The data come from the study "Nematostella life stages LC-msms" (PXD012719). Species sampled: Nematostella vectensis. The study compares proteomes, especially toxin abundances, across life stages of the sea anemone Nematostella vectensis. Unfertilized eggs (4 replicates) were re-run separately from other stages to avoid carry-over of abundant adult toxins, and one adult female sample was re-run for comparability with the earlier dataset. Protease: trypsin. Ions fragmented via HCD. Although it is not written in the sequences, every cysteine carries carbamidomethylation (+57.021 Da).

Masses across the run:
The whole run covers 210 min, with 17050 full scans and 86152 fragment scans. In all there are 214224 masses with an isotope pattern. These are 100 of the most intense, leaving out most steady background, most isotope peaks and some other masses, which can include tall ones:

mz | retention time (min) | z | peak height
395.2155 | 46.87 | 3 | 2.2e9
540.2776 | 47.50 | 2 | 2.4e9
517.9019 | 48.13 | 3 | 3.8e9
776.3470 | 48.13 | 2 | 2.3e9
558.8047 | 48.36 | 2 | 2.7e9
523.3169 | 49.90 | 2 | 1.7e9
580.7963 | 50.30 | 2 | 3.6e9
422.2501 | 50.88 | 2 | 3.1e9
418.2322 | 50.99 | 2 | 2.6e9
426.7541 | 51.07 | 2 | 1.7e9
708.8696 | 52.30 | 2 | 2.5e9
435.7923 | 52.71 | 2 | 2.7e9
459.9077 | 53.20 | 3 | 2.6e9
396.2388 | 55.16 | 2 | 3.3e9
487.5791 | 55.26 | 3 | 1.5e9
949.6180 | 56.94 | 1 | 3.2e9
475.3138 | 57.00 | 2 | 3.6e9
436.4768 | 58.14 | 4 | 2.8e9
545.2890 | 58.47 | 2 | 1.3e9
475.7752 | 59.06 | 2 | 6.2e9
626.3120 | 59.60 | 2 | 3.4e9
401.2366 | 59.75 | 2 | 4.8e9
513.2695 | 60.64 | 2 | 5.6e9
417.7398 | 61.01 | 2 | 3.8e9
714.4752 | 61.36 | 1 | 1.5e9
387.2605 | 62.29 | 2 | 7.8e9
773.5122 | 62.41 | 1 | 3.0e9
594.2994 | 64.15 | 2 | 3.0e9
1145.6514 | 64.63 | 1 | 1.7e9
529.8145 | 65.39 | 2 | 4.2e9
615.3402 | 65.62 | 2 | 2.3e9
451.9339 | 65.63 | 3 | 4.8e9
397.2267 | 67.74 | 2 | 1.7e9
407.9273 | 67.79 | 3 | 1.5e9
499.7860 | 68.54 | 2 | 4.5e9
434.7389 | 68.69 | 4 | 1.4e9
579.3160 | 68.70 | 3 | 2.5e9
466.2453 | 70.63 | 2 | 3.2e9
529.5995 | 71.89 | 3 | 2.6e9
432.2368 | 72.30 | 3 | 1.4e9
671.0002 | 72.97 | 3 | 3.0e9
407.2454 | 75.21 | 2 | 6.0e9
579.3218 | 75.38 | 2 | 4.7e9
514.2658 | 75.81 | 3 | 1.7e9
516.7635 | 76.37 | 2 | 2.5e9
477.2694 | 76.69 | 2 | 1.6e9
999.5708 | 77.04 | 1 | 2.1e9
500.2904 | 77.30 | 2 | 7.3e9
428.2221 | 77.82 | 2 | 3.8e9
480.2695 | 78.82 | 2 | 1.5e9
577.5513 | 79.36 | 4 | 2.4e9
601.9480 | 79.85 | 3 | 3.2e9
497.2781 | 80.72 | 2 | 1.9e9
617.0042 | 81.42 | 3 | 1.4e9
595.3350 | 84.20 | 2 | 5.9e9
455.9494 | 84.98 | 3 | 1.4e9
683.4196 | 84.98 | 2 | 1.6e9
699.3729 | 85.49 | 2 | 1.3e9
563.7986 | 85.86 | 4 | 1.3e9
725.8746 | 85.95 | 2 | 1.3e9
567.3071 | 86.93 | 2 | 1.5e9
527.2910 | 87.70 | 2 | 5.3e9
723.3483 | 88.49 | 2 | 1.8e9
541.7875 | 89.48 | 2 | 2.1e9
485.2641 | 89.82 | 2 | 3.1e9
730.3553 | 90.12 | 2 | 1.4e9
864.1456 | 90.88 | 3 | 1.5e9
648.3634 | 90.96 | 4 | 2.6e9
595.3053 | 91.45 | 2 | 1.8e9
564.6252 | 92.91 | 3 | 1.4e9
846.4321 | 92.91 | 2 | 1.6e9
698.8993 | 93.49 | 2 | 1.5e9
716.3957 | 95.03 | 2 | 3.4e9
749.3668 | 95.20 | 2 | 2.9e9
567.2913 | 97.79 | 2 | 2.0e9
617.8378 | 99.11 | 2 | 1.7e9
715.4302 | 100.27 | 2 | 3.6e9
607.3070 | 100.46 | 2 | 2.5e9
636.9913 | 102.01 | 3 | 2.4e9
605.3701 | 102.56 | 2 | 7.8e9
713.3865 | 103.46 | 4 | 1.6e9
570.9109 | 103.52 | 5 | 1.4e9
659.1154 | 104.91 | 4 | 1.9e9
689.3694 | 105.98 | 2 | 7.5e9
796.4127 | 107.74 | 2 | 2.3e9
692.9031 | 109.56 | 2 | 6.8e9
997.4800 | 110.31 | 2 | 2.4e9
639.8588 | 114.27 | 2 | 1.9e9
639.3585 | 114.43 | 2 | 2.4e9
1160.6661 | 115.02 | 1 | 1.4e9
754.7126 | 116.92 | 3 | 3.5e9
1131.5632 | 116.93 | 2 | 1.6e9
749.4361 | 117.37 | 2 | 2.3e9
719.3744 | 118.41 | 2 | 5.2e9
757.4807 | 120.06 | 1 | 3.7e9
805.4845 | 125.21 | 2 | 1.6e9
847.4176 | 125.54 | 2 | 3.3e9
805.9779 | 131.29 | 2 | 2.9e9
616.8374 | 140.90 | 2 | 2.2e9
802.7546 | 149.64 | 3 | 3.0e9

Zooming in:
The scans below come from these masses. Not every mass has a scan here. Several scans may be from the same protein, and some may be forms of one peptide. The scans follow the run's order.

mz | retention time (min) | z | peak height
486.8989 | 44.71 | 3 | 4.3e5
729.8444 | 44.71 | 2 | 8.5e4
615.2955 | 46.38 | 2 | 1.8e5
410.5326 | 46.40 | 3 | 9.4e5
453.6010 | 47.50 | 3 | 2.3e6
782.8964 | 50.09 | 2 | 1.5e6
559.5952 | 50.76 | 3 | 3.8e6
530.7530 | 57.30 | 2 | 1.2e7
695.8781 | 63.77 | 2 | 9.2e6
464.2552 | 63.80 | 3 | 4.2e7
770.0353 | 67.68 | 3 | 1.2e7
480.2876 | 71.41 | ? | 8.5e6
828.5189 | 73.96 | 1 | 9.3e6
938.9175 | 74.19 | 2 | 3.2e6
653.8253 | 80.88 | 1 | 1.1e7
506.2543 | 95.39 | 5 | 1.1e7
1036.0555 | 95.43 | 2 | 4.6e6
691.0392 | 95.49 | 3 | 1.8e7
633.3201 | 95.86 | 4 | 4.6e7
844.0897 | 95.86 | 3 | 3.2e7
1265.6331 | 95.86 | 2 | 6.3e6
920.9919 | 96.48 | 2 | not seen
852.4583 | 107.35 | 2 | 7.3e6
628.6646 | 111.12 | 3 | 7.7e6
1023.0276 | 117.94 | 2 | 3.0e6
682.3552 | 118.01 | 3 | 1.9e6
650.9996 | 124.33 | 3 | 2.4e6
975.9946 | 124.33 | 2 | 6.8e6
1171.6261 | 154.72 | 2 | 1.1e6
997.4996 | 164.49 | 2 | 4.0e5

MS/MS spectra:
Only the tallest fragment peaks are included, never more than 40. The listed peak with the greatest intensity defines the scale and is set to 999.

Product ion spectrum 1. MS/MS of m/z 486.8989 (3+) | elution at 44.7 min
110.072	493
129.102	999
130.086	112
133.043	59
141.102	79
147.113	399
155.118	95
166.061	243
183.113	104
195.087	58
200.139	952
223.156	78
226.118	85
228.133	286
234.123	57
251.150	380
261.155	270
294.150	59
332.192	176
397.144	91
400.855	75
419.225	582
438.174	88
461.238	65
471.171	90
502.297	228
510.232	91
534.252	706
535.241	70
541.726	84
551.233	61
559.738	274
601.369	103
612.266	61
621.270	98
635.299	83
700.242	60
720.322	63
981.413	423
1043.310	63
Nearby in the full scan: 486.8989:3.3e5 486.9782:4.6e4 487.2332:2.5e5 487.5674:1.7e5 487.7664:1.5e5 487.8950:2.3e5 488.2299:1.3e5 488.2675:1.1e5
Possible peptides:
1. NIIHGSDSTDSANK (99%)
Protein: nucleoside-diphosphate kinase (NEMVEDRAFT_v1g115087, A7SE67)
Labelled peaks: 129.102: y1-H2O; 200.139: a2; 534.252: y5; 419.225: y4; 110.072: imm(H); 981.413: y10; 147.113: y1; 251.150: internal IH; 228.133: b2; 559.738: y11++; 261.155: y2; 332.192: y3; 130.086: y1-NH3; 397.144: internal HGSD; 635.299: y6; 223.156: internal IH-CO; 195.087: internal HG

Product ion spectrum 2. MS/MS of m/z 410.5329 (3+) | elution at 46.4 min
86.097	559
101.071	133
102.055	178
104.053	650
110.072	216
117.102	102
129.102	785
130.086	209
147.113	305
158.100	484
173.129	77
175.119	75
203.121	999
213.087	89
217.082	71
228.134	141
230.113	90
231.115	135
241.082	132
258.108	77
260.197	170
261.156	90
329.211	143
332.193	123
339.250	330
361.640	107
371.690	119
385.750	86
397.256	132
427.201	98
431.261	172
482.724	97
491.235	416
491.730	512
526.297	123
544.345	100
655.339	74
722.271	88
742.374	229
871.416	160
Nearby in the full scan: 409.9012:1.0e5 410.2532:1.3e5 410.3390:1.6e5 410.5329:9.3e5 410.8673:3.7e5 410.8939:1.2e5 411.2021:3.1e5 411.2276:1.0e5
Possible peptides:
1. MVQESEEHLK (99%)
Protein: nucleoside-diphosphate kinase (NEMVEDRAFT_v1g115087, A7SE67)
Labelled peaks: 203.121: a2; 129.102: y1-H2O; 104.053: imm(M); 86.097: imm(L/I); 491.730: y8-NH3++; 491.235: y8-H2O++; 147.113: y1; 742.374: y6; 110.072: imm(H); 130.086: y1-NH3; 102.055: imm(E); 260.197: y2; 871.416: y7; 228.134: internal VQ; 231.115: b2; 101.071: imm(Q); 397.256: y3; 526.297: y4; 371.690: y6++; 230.113: internal QE-CO; 258.108: internal QE; 655.339: y5; 217.082: internal ES

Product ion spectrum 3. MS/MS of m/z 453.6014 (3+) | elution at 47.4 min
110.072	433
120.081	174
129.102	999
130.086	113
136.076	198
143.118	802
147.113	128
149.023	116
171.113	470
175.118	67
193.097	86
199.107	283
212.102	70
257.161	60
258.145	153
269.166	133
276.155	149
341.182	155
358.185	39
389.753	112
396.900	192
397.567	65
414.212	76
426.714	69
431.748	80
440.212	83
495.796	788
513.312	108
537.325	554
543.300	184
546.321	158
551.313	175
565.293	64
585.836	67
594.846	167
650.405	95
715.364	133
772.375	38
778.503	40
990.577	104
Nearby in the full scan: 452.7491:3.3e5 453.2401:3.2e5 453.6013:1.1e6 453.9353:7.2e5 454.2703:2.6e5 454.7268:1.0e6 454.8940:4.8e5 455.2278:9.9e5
Possible peptides:
1. GIPTPDKIPHRK (99%)
Protein: cAMP-regulated phosphoprotein 19 (NEMVEDRAFT_v1g247595, A7SV53)
Labelled peaks: 129.102: y1-H2O; 143.118: a2; 495.796: y8++; 537.325: y4; 171.113: b2; 110.072: imm(H); 199.107: internal PT; 396.900: y10+++; 594.846: y10++; 546.321: y9++; 341.182: internal PDK; 269.166: y4++; 147.113: y1; 130.086: y1-NH3; 389.753: y6++; 990.577: y8; 650.405: y5; 585.836: y10-H2O++; 778.503: y6

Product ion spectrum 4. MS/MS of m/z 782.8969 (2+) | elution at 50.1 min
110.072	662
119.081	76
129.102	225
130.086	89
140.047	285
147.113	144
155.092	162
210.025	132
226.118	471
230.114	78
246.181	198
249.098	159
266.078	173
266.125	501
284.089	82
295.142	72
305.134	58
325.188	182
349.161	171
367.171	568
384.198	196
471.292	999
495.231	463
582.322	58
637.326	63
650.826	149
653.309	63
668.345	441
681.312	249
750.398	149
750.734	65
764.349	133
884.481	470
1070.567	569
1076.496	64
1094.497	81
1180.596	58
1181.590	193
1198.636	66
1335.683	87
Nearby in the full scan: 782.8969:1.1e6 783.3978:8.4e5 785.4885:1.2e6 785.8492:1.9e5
Possible peptides:
1. TQHQWTPSQPQVK (99%)
Protein: Uncharacterized protein (NEMVEDRAFT_v1g224595, A7TAQ0)
Labelled peaks: 471.292: y4; 110.072: imm(H); 1070.567: y9; 367.171: b3; 266.125: internal QH; 226.118: internal QP; 884.481: y8; 495.231: b4; 668.345: y11++; 681.312: b5; 129.102: y1-H2O; 246.181: y2; 1181.590: y10-NH3; 325.188: internal PQV; 349.161: b3-H2O; 147.113: y1; 764.349: b6-H2O; 130.086: y1-NH3; 1335.683: y11; 1094.497: b9; 230.114: b2; 1198.636: y10; 1076.496: b9-H2O; 637.326: internal PSQPQV; 1180.596: y10-H2O; 582.322: y5-NH3

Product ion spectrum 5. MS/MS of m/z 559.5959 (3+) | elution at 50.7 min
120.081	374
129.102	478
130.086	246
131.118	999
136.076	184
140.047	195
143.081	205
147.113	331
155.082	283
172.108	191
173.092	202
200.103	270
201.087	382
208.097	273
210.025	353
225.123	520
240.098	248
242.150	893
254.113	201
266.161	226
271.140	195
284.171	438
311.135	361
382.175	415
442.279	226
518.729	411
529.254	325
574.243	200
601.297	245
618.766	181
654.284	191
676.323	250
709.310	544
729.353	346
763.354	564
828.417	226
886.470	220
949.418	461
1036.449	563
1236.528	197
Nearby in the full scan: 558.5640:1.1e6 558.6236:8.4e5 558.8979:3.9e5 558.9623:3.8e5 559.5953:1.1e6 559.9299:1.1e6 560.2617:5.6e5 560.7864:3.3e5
Possible peptides:
1. LQQAAESGESFNMHK (99%)
Protein: Uncharacterized protein (NEMVEDRAFT_v1g114170, A7SDE3)
Labelled peaks: 242.150: b2; 763.354: y6; 1036.449: y9; 709.310: y13-H2O++; 225.123: b2-NH3; 129.102: y1-H2O; 949.418: y8; 284.171: y2; 518.729: y9++; 201.087: internal AE; 120.081: imm(F); 147.113: y1; 529.254: y4; 200.103: internal QA; 676.323: y5; 130.086: y1-NH3; 266.161: y2-H2O; 143.081: internal AA; 173.092: internal AE-CO; 574.243: y10-H2O++; 1236.528: y11; 271.140: internal QAA; 654.284: y12++; 172.108: internal QA-CO; 618.766: y11++

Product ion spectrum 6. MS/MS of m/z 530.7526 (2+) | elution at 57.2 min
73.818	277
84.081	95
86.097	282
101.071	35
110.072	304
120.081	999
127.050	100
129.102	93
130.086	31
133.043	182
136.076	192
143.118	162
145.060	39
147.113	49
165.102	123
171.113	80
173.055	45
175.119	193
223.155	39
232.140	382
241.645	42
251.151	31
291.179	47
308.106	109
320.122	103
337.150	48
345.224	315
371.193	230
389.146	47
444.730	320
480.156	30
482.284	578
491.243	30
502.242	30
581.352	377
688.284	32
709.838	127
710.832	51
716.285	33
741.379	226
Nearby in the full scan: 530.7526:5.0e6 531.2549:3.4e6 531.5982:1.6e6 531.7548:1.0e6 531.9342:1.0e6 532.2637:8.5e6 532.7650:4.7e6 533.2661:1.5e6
Possible peptides:
1. GDFCVHIGR (99%)
Protein: nucleoside-diphosphate kinase (NEMVEDRAFT_v1g115087, A7SE67)
Labelled peaks: 120.081: imm(F); 482.284: y4; 232.140: y2; 581.352: y5; 444.730: y7++; 345.224: y3; 110.072: imm(H); 86.097: imm(L/I); 371.193: y6++; 741.379: y6; 175.119: y1; 133.043: imm(C(cam)); 143.118: internal IG-CO; 308.106: internal FC; 320.122: b3; 171.113: internal IG; 291.179: y5++; 173.055: b2; 241.645: y4++; 145.060: a2; 223.155: internal HI-CO; 716.285: b6; 688.284: a6; 251.151: internal HI; 480.156: b4; 502.242: y8++

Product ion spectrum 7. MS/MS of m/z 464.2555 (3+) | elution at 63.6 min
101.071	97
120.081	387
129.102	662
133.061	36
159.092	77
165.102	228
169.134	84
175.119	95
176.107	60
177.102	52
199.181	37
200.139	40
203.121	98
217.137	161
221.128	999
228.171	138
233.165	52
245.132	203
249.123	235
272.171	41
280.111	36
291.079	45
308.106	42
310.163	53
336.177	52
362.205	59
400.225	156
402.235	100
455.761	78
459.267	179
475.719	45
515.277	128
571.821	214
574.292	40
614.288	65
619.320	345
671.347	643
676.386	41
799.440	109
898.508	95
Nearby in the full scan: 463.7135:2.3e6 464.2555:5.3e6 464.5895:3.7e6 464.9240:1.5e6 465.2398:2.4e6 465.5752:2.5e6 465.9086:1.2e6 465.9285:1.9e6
Possible peptides:
1. TFIMVKPDGVQR (99%)
Protein: nucleoside-diphosphate kinase (NEMVEDRAFT_v1g115087, A7SE67)
Labelled peaks: 221.128: a2; 671.347: y6; 120.081: imm(F); 249.123: b2; 571.821: y10++; 245.132: internal IM; 459.267: y4; 217.137: internal IM-CO; 400.225: y7++; 228.171: internal VK; 515.277: y9++; 799.440: y7; 101.071: imm(Q); 898.508: y8; 175.119: y1; 362.205: b3; 336.177: y6++; 574.292: y5

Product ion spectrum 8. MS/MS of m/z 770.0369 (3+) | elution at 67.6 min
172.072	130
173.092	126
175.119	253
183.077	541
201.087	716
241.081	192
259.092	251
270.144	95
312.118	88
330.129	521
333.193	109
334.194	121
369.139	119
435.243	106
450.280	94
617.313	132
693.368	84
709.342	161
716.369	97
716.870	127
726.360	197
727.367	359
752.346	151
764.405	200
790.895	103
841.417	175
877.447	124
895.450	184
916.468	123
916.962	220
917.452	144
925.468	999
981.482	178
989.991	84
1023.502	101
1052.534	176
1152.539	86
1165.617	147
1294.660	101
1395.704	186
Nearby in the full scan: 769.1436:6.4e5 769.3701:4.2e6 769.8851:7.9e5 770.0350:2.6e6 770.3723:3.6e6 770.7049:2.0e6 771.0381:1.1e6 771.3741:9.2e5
Possible peptides:
1. [Acetyl]-SAEEPATNATELSEEEKFKR (99%)
Protein: cAMP-regulated phosphoprotein 19 (NEMVEDRAFT_v1g247595, A7SV53)
Labelled peaks: 925.468: y16++; 201.087: b2; 183.077: b2-H2O; 330.129: b3; 175.119: y1; 259.092: internal EE; 916.962: y16-NH3++; 241.081: internal EE-H2O; 1395.704: y11; 981.482: y17-NH3++; 1052.534: y8; 841.417: y14++; 1165.617: y9; 173.092: a2; 916.468: y16-H2O++; 790.895: y13++; 1294.660: y10; 270.144: internal PAT; 450.280: y3; 312.118: b3-H2O; 989.991: y17++

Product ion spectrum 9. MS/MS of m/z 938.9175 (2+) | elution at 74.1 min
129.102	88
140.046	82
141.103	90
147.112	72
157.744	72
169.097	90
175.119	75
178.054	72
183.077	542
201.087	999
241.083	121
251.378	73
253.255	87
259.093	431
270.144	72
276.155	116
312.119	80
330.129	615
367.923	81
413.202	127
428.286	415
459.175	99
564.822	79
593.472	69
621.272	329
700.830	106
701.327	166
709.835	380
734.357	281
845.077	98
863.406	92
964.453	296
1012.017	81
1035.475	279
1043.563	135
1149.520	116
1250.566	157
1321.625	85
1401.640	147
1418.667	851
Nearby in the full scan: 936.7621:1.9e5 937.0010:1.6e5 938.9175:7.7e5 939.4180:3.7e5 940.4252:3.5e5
Against scan 8, this peptide measures about 431.27 Da lighter. Shared peaks include scan 8's b2 and b3. Shifted by that mass, divided by the ion's charge: that scan's y8 to 621.272 (y5 here), y9 to 734.357 (y6 here), y10 to 863.406 (y7 here), y11 to 964.453 (y8 here), y16++ to 709.835 (y13++ here).
Possible peptides:
1. [Acetyl]-SAEEPATNATELSEEEK (99%)
Protein: cAMP-regulated phosphoprotein 19 (NEMVEDRAFT_v1g247595, A7SV53)
Labelled peaks: 201.087: b2; 1418.667: y13; 330.129: b3; 183.077: b2-H2O; 259.093: internal EE; 709.835: y13++; 621.272: y5; 964.453: y8; 734.357: y6; 1035.475: y9; 701.327: y13-NH3++; 1250.566: y11; 1401.640: y13-NH3; 241.083: internal EE-H2O; 276.155: y2; 1149.520: y10; 700.830: y13-H2O++; 459.175: b4; 863.406: y7; 169.097: internal PA; 141.103: internal PA-CO; 129.102: y1-H2O; 1321.625: y12; 312.119: b3-H2O; 270.144: internal PAT; 147.112: y1

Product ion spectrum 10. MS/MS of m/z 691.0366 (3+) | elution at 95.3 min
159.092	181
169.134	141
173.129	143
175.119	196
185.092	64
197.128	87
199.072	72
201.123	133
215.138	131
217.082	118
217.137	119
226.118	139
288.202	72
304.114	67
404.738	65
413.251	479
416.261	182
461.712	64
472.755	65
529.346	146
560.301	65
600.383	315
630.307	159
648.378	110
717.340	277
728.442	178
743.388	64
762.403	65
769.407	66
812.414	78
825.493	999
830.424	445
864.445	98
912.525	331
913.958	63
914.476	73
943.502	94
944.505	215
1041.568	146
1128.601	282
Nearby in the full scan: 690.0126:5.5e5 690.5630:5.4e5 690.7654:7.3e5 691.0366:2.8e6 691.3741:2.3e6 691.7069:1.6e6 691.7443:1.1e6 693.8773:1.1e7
Possible peptides:
1. SLKDASDILSESPQAIQLR (99%)
Protein: Band 7 domain-containing protein (NEMVEDRAFT_v1g98301, A7RZ13)
Labelled peaks: 825.493: y7; 413.251: y7++; 830.424: b8; 912.525: y8; 600.383: y5; 1128.601: y10; 717.340: b7; 175.119: y1; 416.261: y3; 728.442: y6; 529.346: y4; 1041.568: y9; 173.129: a2; 226.118: internal PQ; 201.123: b2; 217.082: internal SE; 943.502: b9; 812.414: b8-H2O; 288.202: y2; 199.072: internal SE-H2O; 304.114: internal SES; 404.738: y7-NH3++; 185.092: internal SP

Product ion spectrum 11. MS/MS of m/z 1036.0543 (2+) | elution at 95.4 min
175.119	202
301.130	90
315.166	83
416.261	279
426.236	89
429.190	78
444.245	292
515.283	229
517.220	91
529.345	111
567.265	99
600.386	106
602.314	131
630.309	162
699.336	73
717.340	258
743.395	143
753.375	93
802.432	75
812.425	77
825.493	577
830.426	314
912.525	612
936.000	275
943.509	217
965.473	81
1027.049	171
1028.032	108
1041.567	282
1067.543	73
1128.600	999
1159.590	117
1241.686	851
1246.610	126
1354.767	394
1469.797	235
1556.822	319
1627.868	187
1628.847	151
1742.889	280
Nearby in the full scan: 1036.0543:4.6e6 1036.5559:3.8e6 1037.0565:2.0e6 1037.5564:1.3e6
Same neutral mass as scan 10, in a different charge state and at about the same time. The peaks in common include that scan's y1, y3, y4, y5, y7, y8, y9 and y10.
Possible peptides:
1. SLKDASDILSESPQAIQLR (99%)
Protein: Band 7 domain-containing protein (NEMVEDRAFT_v1g98301, A7RZ13)
Labelled peaks: 1128.600: y10; 1241.686: y11; 912.525: y8; 825.493: y7; 1354.767: y12; 1556.822: y14; 830.426: b8; 444.245: b4; 1041.567: y9; 1742.889: y16; 416.261: y3; 936.000: y17++; 717.340: b7; 1469.797: y13; 515.283: b5; 943.509: b9; 175.119: y1; 1627.868: y15; 1027.049: p-H2O++; 602.314: b6; 1246.610: b12; 1159.590: b11; 529.345: y4; 600.386: y5; 426.236: b4-H2O; 315.166: internal KDA; 802.432: a8; 699.336: b7-H2O

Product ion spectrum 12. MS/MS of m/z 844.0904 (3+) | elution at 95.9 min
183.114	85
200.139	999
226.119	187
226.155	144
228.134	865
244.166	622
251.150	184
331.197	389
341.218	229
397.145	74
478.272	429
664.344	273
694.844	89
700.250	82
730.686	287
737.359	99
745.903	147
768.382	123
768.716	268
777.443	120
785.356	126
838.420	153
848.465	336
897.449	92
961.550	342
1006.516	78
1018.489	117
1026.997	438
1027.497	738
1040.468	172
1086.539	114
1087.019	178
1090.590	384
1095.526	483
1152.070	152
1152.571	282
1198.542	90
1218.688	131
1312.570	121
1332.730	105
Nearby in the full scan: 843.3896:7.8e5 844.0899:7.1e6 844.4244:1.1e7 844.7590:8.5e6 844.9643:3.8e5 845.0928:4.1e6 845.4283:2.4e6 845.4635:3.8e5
Relative to scan 1, the neutral mass is about 1071.57 Da heavier. The peaks in common include scan 1's b2. Shifted by that mass, divided by the ion's charge: scan 1's y1 to 1218.688 (y10 here), y2 to 1332.730 (y11 here), y11++ to 1095.526 (y20++ here).
Possible peptides:
1. NIIHGSDSTDSANKEIALWFSPK (99%)
Protein: nucleoside-diphosphate kinase (NEMVEDRAFT_v1g115087, A7SE67)
Labelled peaks: 200.139: a2; 228.134: b2; 1027.497: b19++ iso1; 244.166: y2; 1095.526: y20++; 1026.997: b19++; 478.272: b4; 331.197: y3; 1090.590: y9; 961.550: y8; 848.465: y7; 730.686: y20+++; 1152.571: y21++ iso1; 664.344: y5; 768.716: y21+++ iso1; 341.218: b3; 251.150: internal IH; 1087.019: y20-NH3++; 1040.468: b10; 838.420: p-NH3+++; 1152.070: y21++; 745.903: y13++; 226.155: y2-H2O; 1218.688: y10; 785.356: b15++; 768.382: y21+++; 1312.570: b13; 1018.489: b19-NH3++; 1332.730: y11; 737.359: b7; 897.449: y16++; 1198.542: b12; 397.145: internal HGSD

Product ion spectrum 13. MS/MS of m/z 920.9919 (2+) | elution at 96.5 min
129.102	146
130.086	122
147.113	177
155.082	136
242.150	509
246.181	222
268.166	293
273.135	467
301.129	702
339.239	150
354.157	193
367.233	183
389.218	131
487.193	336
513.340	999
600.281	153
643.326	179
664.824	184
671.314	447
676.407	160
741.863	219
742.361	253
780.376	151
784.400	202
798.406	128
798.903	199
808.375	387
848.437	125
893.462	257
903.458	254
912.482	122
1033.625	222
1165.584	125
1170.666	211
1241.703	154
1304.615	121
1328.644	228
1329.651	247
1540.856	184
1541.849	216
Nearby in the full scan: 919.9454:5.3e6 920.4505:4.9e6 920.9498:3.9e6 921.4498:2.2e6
Possible peptides:
1. HYADLAHLPFYPGLVK (99%)
Protein: nucleoside-diphosphate kinase (NEMVEDRAFT_v1g115087, A7SE67)
Labelled peaks: 513.340: y5; 301.129: b2; 273.135: a2; 671.314: b6; 808.375: b7; 487.193: b4; 268.166: internal PGL; 903.458: b8-H2O; 742.361: b13++ iso1; 1329.651: b11 iso1; 1328.644: b11; 246.181: y2; 741.863: b13++; 1541.849: y14 iso1; 1170.666: y10; 798.903: b14++ iso1; 354.157: b3-H2O; 664.824: b11++; 1540.856: y14; 367.233: internal PGLV; 147.113: y1; 676.407: y6; 1241.703: y11; 600.281: b5; 780.376: a7; 129.102: y1-H2O; 155.082: internal PG; 798.406: b14++; 1165.584: b10; 912.482: p-NH3++; 130.086: y1-NH3

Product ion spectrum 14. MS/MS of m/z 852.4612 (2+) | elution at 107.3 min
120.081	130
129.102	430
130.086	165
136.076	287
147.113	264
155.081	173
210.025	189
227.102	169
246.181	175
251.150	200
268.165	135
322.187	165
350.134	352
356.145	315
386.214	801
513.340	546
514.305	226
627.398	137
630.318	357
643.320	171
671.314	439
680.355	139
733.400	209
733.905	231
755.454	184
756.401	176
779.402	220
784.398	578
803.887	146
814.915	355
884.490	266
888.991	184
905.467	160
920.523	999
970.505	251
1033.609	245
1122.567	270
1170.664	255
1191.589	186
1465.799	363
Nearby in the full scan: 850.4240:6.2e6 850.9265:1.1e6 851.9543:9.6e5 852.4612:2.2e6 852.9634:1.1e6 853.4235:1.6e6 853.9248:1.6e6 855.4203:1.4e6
Relative to scan 13, this peptide measures about 137.06 Da lighter. The peaks in common include scan 13's y1, y2, y5 and y10. Shifted by that mass: that scan's b4 to 350.134 (b3 here), b7 to 671.314 (b6 here), b11 to 1191.589 (b10 here).
Possible peptides:
1. YADLAHLPFYPGLVK (99%)
Protein: nucleoside-diphosphate kinase (NEMVEDRAFT_v1g115087, A7SE67)
Labelled peaks: 920.523: y8; 784.398: b7; 513.340: y5; 671.314: b6; 129.102: y1-H2O; 350.134: b3; 136.076: imm(Y); 147.113: y1; 1170.664: y10; 1033.609: y9; 779.402: b14++; 251.150: internal HL; 1191.589: b10; 756.401: a7; 246.181: y2; 155.081: internal PG; 643.320: a6; 322.187: internal LAH; 130.086: y1-NH3; 268.165: internal PGL; 120.081: imm(F)

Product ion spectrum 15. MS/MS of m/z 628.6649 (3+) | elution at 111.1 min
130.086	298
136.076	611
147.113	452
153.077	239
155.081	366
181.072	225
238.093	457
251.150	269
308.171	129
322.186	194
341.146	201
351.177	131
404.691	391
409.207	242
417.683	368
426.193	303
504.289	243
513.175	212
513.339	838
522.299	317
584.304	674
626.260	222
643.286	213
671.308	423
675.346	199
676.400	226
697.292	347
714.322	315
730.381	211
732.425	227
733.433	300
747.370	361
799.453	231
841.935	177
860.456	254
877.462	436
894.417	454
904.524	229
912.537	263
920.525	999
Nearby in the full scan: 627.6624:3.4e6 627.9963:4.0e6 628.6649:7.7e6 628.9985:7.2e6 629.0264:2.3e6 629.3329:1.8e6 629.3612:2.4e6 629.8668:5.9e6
Against scan 13, this peptide measures about 43.00 Da heavier. Shared peaks include that scan's y1, y5 and y6. Shifted by that mass: that scan's b5 to 643.286, b6 to 714.322.
Possible peptides:
1. [Carbamyl]-HYADLAHLPFYPGLVK (90%)
Protein: nucleoside-diphosphate kinase (NEMVEDRAFT_v1g115087, A7SE67)
Labelled peaks: 920.525: y8; 513.339: y5; 136.076: imm(Y); 147.113: y1; 714.322: b6; 426.193: b7++; 130.086: y1-NH3; 153.077: a1; 676.400: y6; 181.072: b1; 643.286: b5; 675.346: internal PFYPGL; 322.186: internal LAH

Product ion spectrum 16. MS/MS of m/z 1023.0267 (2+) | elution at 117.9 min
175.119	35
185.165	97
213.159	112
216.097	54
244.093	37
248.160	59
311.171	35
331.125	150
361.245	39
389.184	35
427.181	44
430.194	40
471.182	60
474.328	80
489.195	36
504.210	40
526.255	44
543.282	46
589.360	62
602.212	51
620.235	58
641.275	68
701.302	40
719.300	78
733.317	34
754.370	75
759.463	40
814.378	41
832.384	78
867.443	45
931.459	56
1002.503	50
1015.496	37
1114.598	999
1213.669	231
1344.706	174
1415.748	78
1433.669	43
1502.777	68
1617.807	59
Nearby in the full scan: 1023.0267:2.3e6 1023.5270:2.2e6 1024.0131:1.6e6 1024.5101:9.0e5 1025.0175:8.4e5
Possible peptides:
1. IVSQDSAMVPEEAVDLLTK (99%)
Protein: Transcription elongation factor (NEMVEDRAFT_v1g193553, A7SU34)
Labelled peaks: 1114.598: y10; 1213.669: y11; 1344.706: y12; 331.125: internal SQD; 213.159: b2; 185.165: a2; 474.328: y4; 832.384: b8; 1415.748: y13; 1502.777: y14; 641.275: internal PEEAVD; 589.360: y5; 1617.807: y15; 248.160: y2; 931.459: b9; 216.097: internal SQ; 543.282: b5; 427.181: internal PEEA; 526.255: b5-NH3; 814.378: b8-H2O; 430.194: internal VSQD; 759.463: y7; 361.245: y3; 244.093: internal QD; 389.184: internal SAMV

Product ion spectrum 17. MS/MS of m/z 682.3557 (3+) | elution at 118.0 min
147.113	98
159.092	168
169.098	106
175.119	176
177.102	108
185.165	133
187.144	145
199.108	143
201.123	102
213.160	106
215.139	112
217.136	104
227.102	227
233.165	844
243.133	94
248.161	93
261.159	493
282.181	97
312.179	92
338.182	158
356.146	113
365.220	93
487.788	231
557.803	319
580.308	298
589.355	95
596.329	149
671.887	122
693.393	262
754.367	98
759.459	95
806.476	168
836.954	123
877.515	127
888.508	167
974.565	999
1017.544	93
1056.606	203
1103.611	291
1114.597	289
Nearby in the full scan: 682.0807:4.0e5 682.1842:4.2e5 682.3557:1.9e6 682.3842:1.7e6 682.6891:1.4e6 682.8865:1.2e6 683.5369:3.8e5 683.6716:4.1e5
Same neutral mass as scan 16, in a different charge state and at about the same time. Shared peaks include scan 16's b2, y2, y5, y7 and y10.
Possible peptides:
1. IVSQDSAMVPEEAVDLLTK (90%)
Protein: Transcription elongation factor (NEMVEDRAFT_v1g193553, A7SU34)
Labelled peaks: 557.803: y10++; 1114.597: y10; 888.508: y8; 185.165: a2; 213.160: b2; 147.113: y1; 282.181: b3-H2O; 759.459: y7; 589.355: y5; 248.161: y2; 1017.544: y9
Likely co-fragmented peptide: FLEPALILEYR, charge 2, m/z 682.38; its peaks: 175.119: y1; 261.159: b2; 338.182: y2; 580.308: y4; 693.393: y5; 806.476: y6; 877.515: y7; 974.565: y8; 1103.611: y9

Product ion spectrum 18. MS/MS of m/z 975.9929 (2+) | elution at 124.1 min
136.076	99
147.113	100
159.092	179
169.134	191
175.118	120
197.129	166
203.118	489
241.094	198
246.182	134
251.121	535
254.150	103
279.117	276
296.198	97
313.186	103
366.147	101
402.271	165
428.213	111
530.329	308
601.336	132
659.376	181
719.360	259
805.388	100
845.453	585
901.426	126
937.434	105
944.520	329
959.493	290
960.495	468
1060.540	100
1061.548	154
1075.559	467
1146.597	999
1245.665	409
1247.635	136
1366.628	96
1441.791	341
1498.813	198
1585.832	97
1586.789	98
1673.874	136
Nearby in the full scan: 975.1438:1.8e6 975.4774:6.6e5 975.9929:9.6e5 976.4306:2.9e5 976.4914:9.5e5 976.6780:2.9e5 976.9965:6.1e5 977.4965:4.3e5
Possible peptides:
1. FMSSGPVVAMVWEGAGVVK (99%)
Protein: nucleoside-diphosphate kinase (NEMVEDRAFT_v1g115087, A7SE67)
Labelled peaks: 1146.597: y11; 845.453: y8; 251.121: a2; 1075.559: y10; 1245.665: y12; 1441.791: y14; 944.520: y9; 530.329: y6; 279.117: b2; 1498.813: y15; 169.134: internal PV-CO; 659.376: y7; 159.092: imm(W); 197.129: internal PV; 402.271: y4; 246.182: y2; 254.150: internal GPV; 366.147: b3; 147.113: y1; 805.388: b8; 1585.832: y16; 296.198: internal PVV

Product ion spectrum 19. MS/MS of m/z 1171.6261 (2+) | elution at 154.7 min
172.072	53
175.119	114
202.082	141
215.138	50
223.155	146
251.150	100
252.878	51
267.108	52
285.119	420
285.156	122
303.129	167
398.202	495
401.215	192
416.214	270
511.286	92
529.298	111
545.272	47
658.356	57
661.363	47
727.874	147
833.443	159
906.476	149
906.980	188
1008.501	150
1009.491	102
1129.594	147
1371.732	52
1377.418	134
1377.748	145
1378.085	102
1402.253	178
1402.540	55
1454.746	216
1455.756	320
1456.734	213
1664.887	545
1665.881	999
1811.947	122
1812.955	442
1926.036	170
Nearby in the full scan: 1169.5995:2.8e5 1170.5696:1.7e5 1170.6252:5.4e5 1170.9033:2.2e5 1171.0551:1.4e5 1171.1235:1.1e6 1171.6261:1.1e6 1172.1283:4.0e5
Possible peptides:
1. NSTIIFPLPIDMLSHFLPER selected as M+2 (99%)
Protein: Band 7 domain-containing protein (NEMVEDRAFT_v1g98301, A7RZ13)
Labelled peaks: 1665.881: y14 iso1; 1664.887: y14; 398.202: b4-H2O; 1812.955: y15 iso1; 285.119: b3-H2O; 1455.756: y12 iso1; 416.214: b4; 1454.746: y12; 401.215: y3; 906.980: y15++ iso1; 303.129: b3; 906.476: y15++; 727.874: y12++; 1129.594: y9; 202.082: b2; 1811.947: y15; 175.119: y1; 529.298: b5; 511.286: b5-H2O; 658.356: b6-H2O; 215.138: internal TI; 661.363: y5

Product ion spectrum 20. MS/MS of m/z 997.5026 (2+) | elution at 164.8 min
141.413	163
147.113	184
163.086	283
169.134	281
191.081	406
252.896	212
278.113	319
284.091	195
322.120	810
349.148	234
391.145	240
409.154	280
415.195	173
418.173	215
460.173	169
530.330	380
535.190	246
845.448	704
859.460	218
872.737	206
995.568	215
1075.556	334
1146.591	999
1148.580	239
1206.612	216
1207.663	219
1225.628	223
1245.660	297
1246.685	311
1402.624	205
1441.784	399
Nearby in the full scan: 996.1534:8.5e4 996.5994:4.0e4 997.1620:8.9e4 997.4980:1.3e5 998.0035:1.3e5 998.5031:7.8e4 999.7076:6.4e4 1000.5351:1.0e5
Against scan 18, this peptide measures about 43.02 Da heavier. Shared peaks include that scan's y1, y6, y8, y10, y11, y12 and y14.
Possible peptides:
1. [Carbamyl]-FMSSGPVVAMVWEGAGVVK (90%)
Protein: nucleoside-diphosphate kinase (NEMVEDRAFT_v1g115087, A7SE67)
Labelled peaks: 1146.591: y11; 322.120: b2; 845.448: y8; 191.081: b1; 1441.784: y14; 530.330: y6; 1075.556: y10; 1245.660: y12; 163.086: a1; 409.154: b3; 535.190: b5-H2O; 391.145: b3-H2O; 147.113: y1; 415.195: internal VWE

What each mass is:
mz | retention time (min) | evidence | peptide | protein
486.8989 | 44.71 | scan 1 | NIIHGSDSTDSANK | nucleoside-diphosphate kinase (A7SE67)
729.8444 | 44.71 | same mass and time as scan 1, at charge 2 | NIIHGSDSTDSANK | nucleoside-diphosphate kinase (A7SE67)
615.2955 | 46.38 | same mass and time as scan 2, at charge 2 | MVQESEEHLK | nucleoside-diphosphate kinase (A7SE67)
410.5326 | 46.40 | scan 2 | MVQESEEHLK | nucleoside-diphosphate kinase (A7SE67)
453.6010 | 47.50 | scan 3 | GIPTPDKIPHRK | cAMP-regulated phosphoprotein 19 (A7SV53)
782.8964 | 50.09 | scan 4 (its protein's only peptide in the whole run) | TQHQWTPSQPQVK | Uncharacterized protein (A7TAQ0) (rests on one peptide)
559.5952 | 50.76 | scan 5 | LQQAAESGESFNMHK | Uncharacterized protein (A7SDE3)
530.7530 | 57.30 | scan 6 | GDFCVHIGR | nucleoside-diphosphate kinase (A7SE67)
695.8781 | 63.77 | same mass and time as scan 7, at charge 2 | TFIMVKPDGVQR | nucleoside-diphosphate kinase (A7SE67)
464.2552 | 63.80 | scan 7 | TFIMVKPDGVQR | nucleoside-diphosphate kinase (A7SE67)
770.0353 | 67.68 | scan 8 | [Acetyl]-SAEEPATNATELSEEEKFKR | cAMP-regulated phosphoprotein 19 (A7SV53)
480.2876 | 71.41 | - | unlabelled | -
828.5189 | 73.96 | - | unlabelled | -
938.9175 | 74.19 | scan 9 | [Acetyl]-SAEEPATNATELSEEEK | cAMP-regulated phosphoprotein 19 (A7SV53)
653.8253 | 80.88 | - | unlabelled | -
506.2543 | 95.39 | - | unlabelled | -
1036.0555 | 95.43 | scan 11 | SLKDASDILSESPQAIQLR | Band 7 domain-containing protein (A7RZ13)
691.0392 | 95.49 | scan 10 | SLKDASDILSESPQAIQLR | Band 7 domain-containing protein (A7RZ13)
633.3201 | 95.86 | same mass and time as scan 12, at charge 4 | NIIHGSDSTDSANKEIALWFSPK | nucleoside-diphosphate kinase (A7SE67)
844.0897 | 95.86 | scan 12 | NIIHGSDSTDSANKEIALWFSPK | nucleoside-diphosphate kinase (A7SE67)
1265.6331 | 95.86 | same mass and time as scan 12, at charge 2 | NIIHGSDSTDSANKEIALWFSPK | nucleoside-diphosphate kinase (A7SE67)
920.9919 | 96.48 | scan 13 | HYADLAHLPFYPGLVK | nucleoside-diphosphate kinase (A7SE67)
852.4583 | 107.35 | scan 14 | YADLAHLPFYPGLVK | nucleoside-diphosphate kinase (A7SE67)
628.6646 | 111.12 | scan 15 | [Carbamyl]-HYADLAHLPFYPGLVK | nucleoside-diphosphate kinase (A7SE67)
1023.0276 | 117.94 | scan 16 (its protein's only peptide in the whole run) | IVSQDSAMVPEEAVDLLTK | Transcription elongation factor (A7SU34) (rests on one peptide)
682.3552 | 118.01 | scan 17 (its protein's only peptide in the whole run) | IVSQDSAMVPEEAVDLLTK | Transcription elongation factor (A7SU34) (rests on one peptide)
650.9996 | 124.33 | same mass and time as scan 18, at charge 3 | FMSSGPVVAMVWEGAGVVK | nucleoside-diphosphate kinase (A7SE67)
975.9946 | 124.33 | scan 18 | FMSSGPVVAMVWEGAGVVK | nucleoside-diphosphate kinase (A7SE67)
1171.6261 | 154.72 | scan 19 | NSTIIFPLPIDMLSHFLPER selected as M+2 | Band 7 domain-containing protein (A7RZ13)
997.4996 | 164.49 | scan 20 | [Carbamyl]-FMSSGPVVAMVWEGAGVVK | nucleoside-diphosphate kinase (A7SE67)

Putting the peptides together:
- Scans 1, 2, 6, 7, 12, 13, 14, 15, 18 and 20: 8 peptides of nucleoside-diphosphate kinase (NEMVEDRAFT_v1g115087, A7SE67). These scans cover residues 19-30, 52-61, 63-97 and 118-149 of its 165 residues.
- Scans 3, 8 and 9: 3 peptides of cAMP-regulated phosphoprotein 19 (NEMVEDRAFT_v1g247595, A7SV53). These scans cover residues 2-21 and 74-85 of its 115 residues.
- Scans 10, 11 and 19: 2 peptides of Band 7 domain-containing protein (NEMVEDRAFT_v1g98301, A7RZ13). These scans cover residues 159-177 and 190-209 of its 211 residues.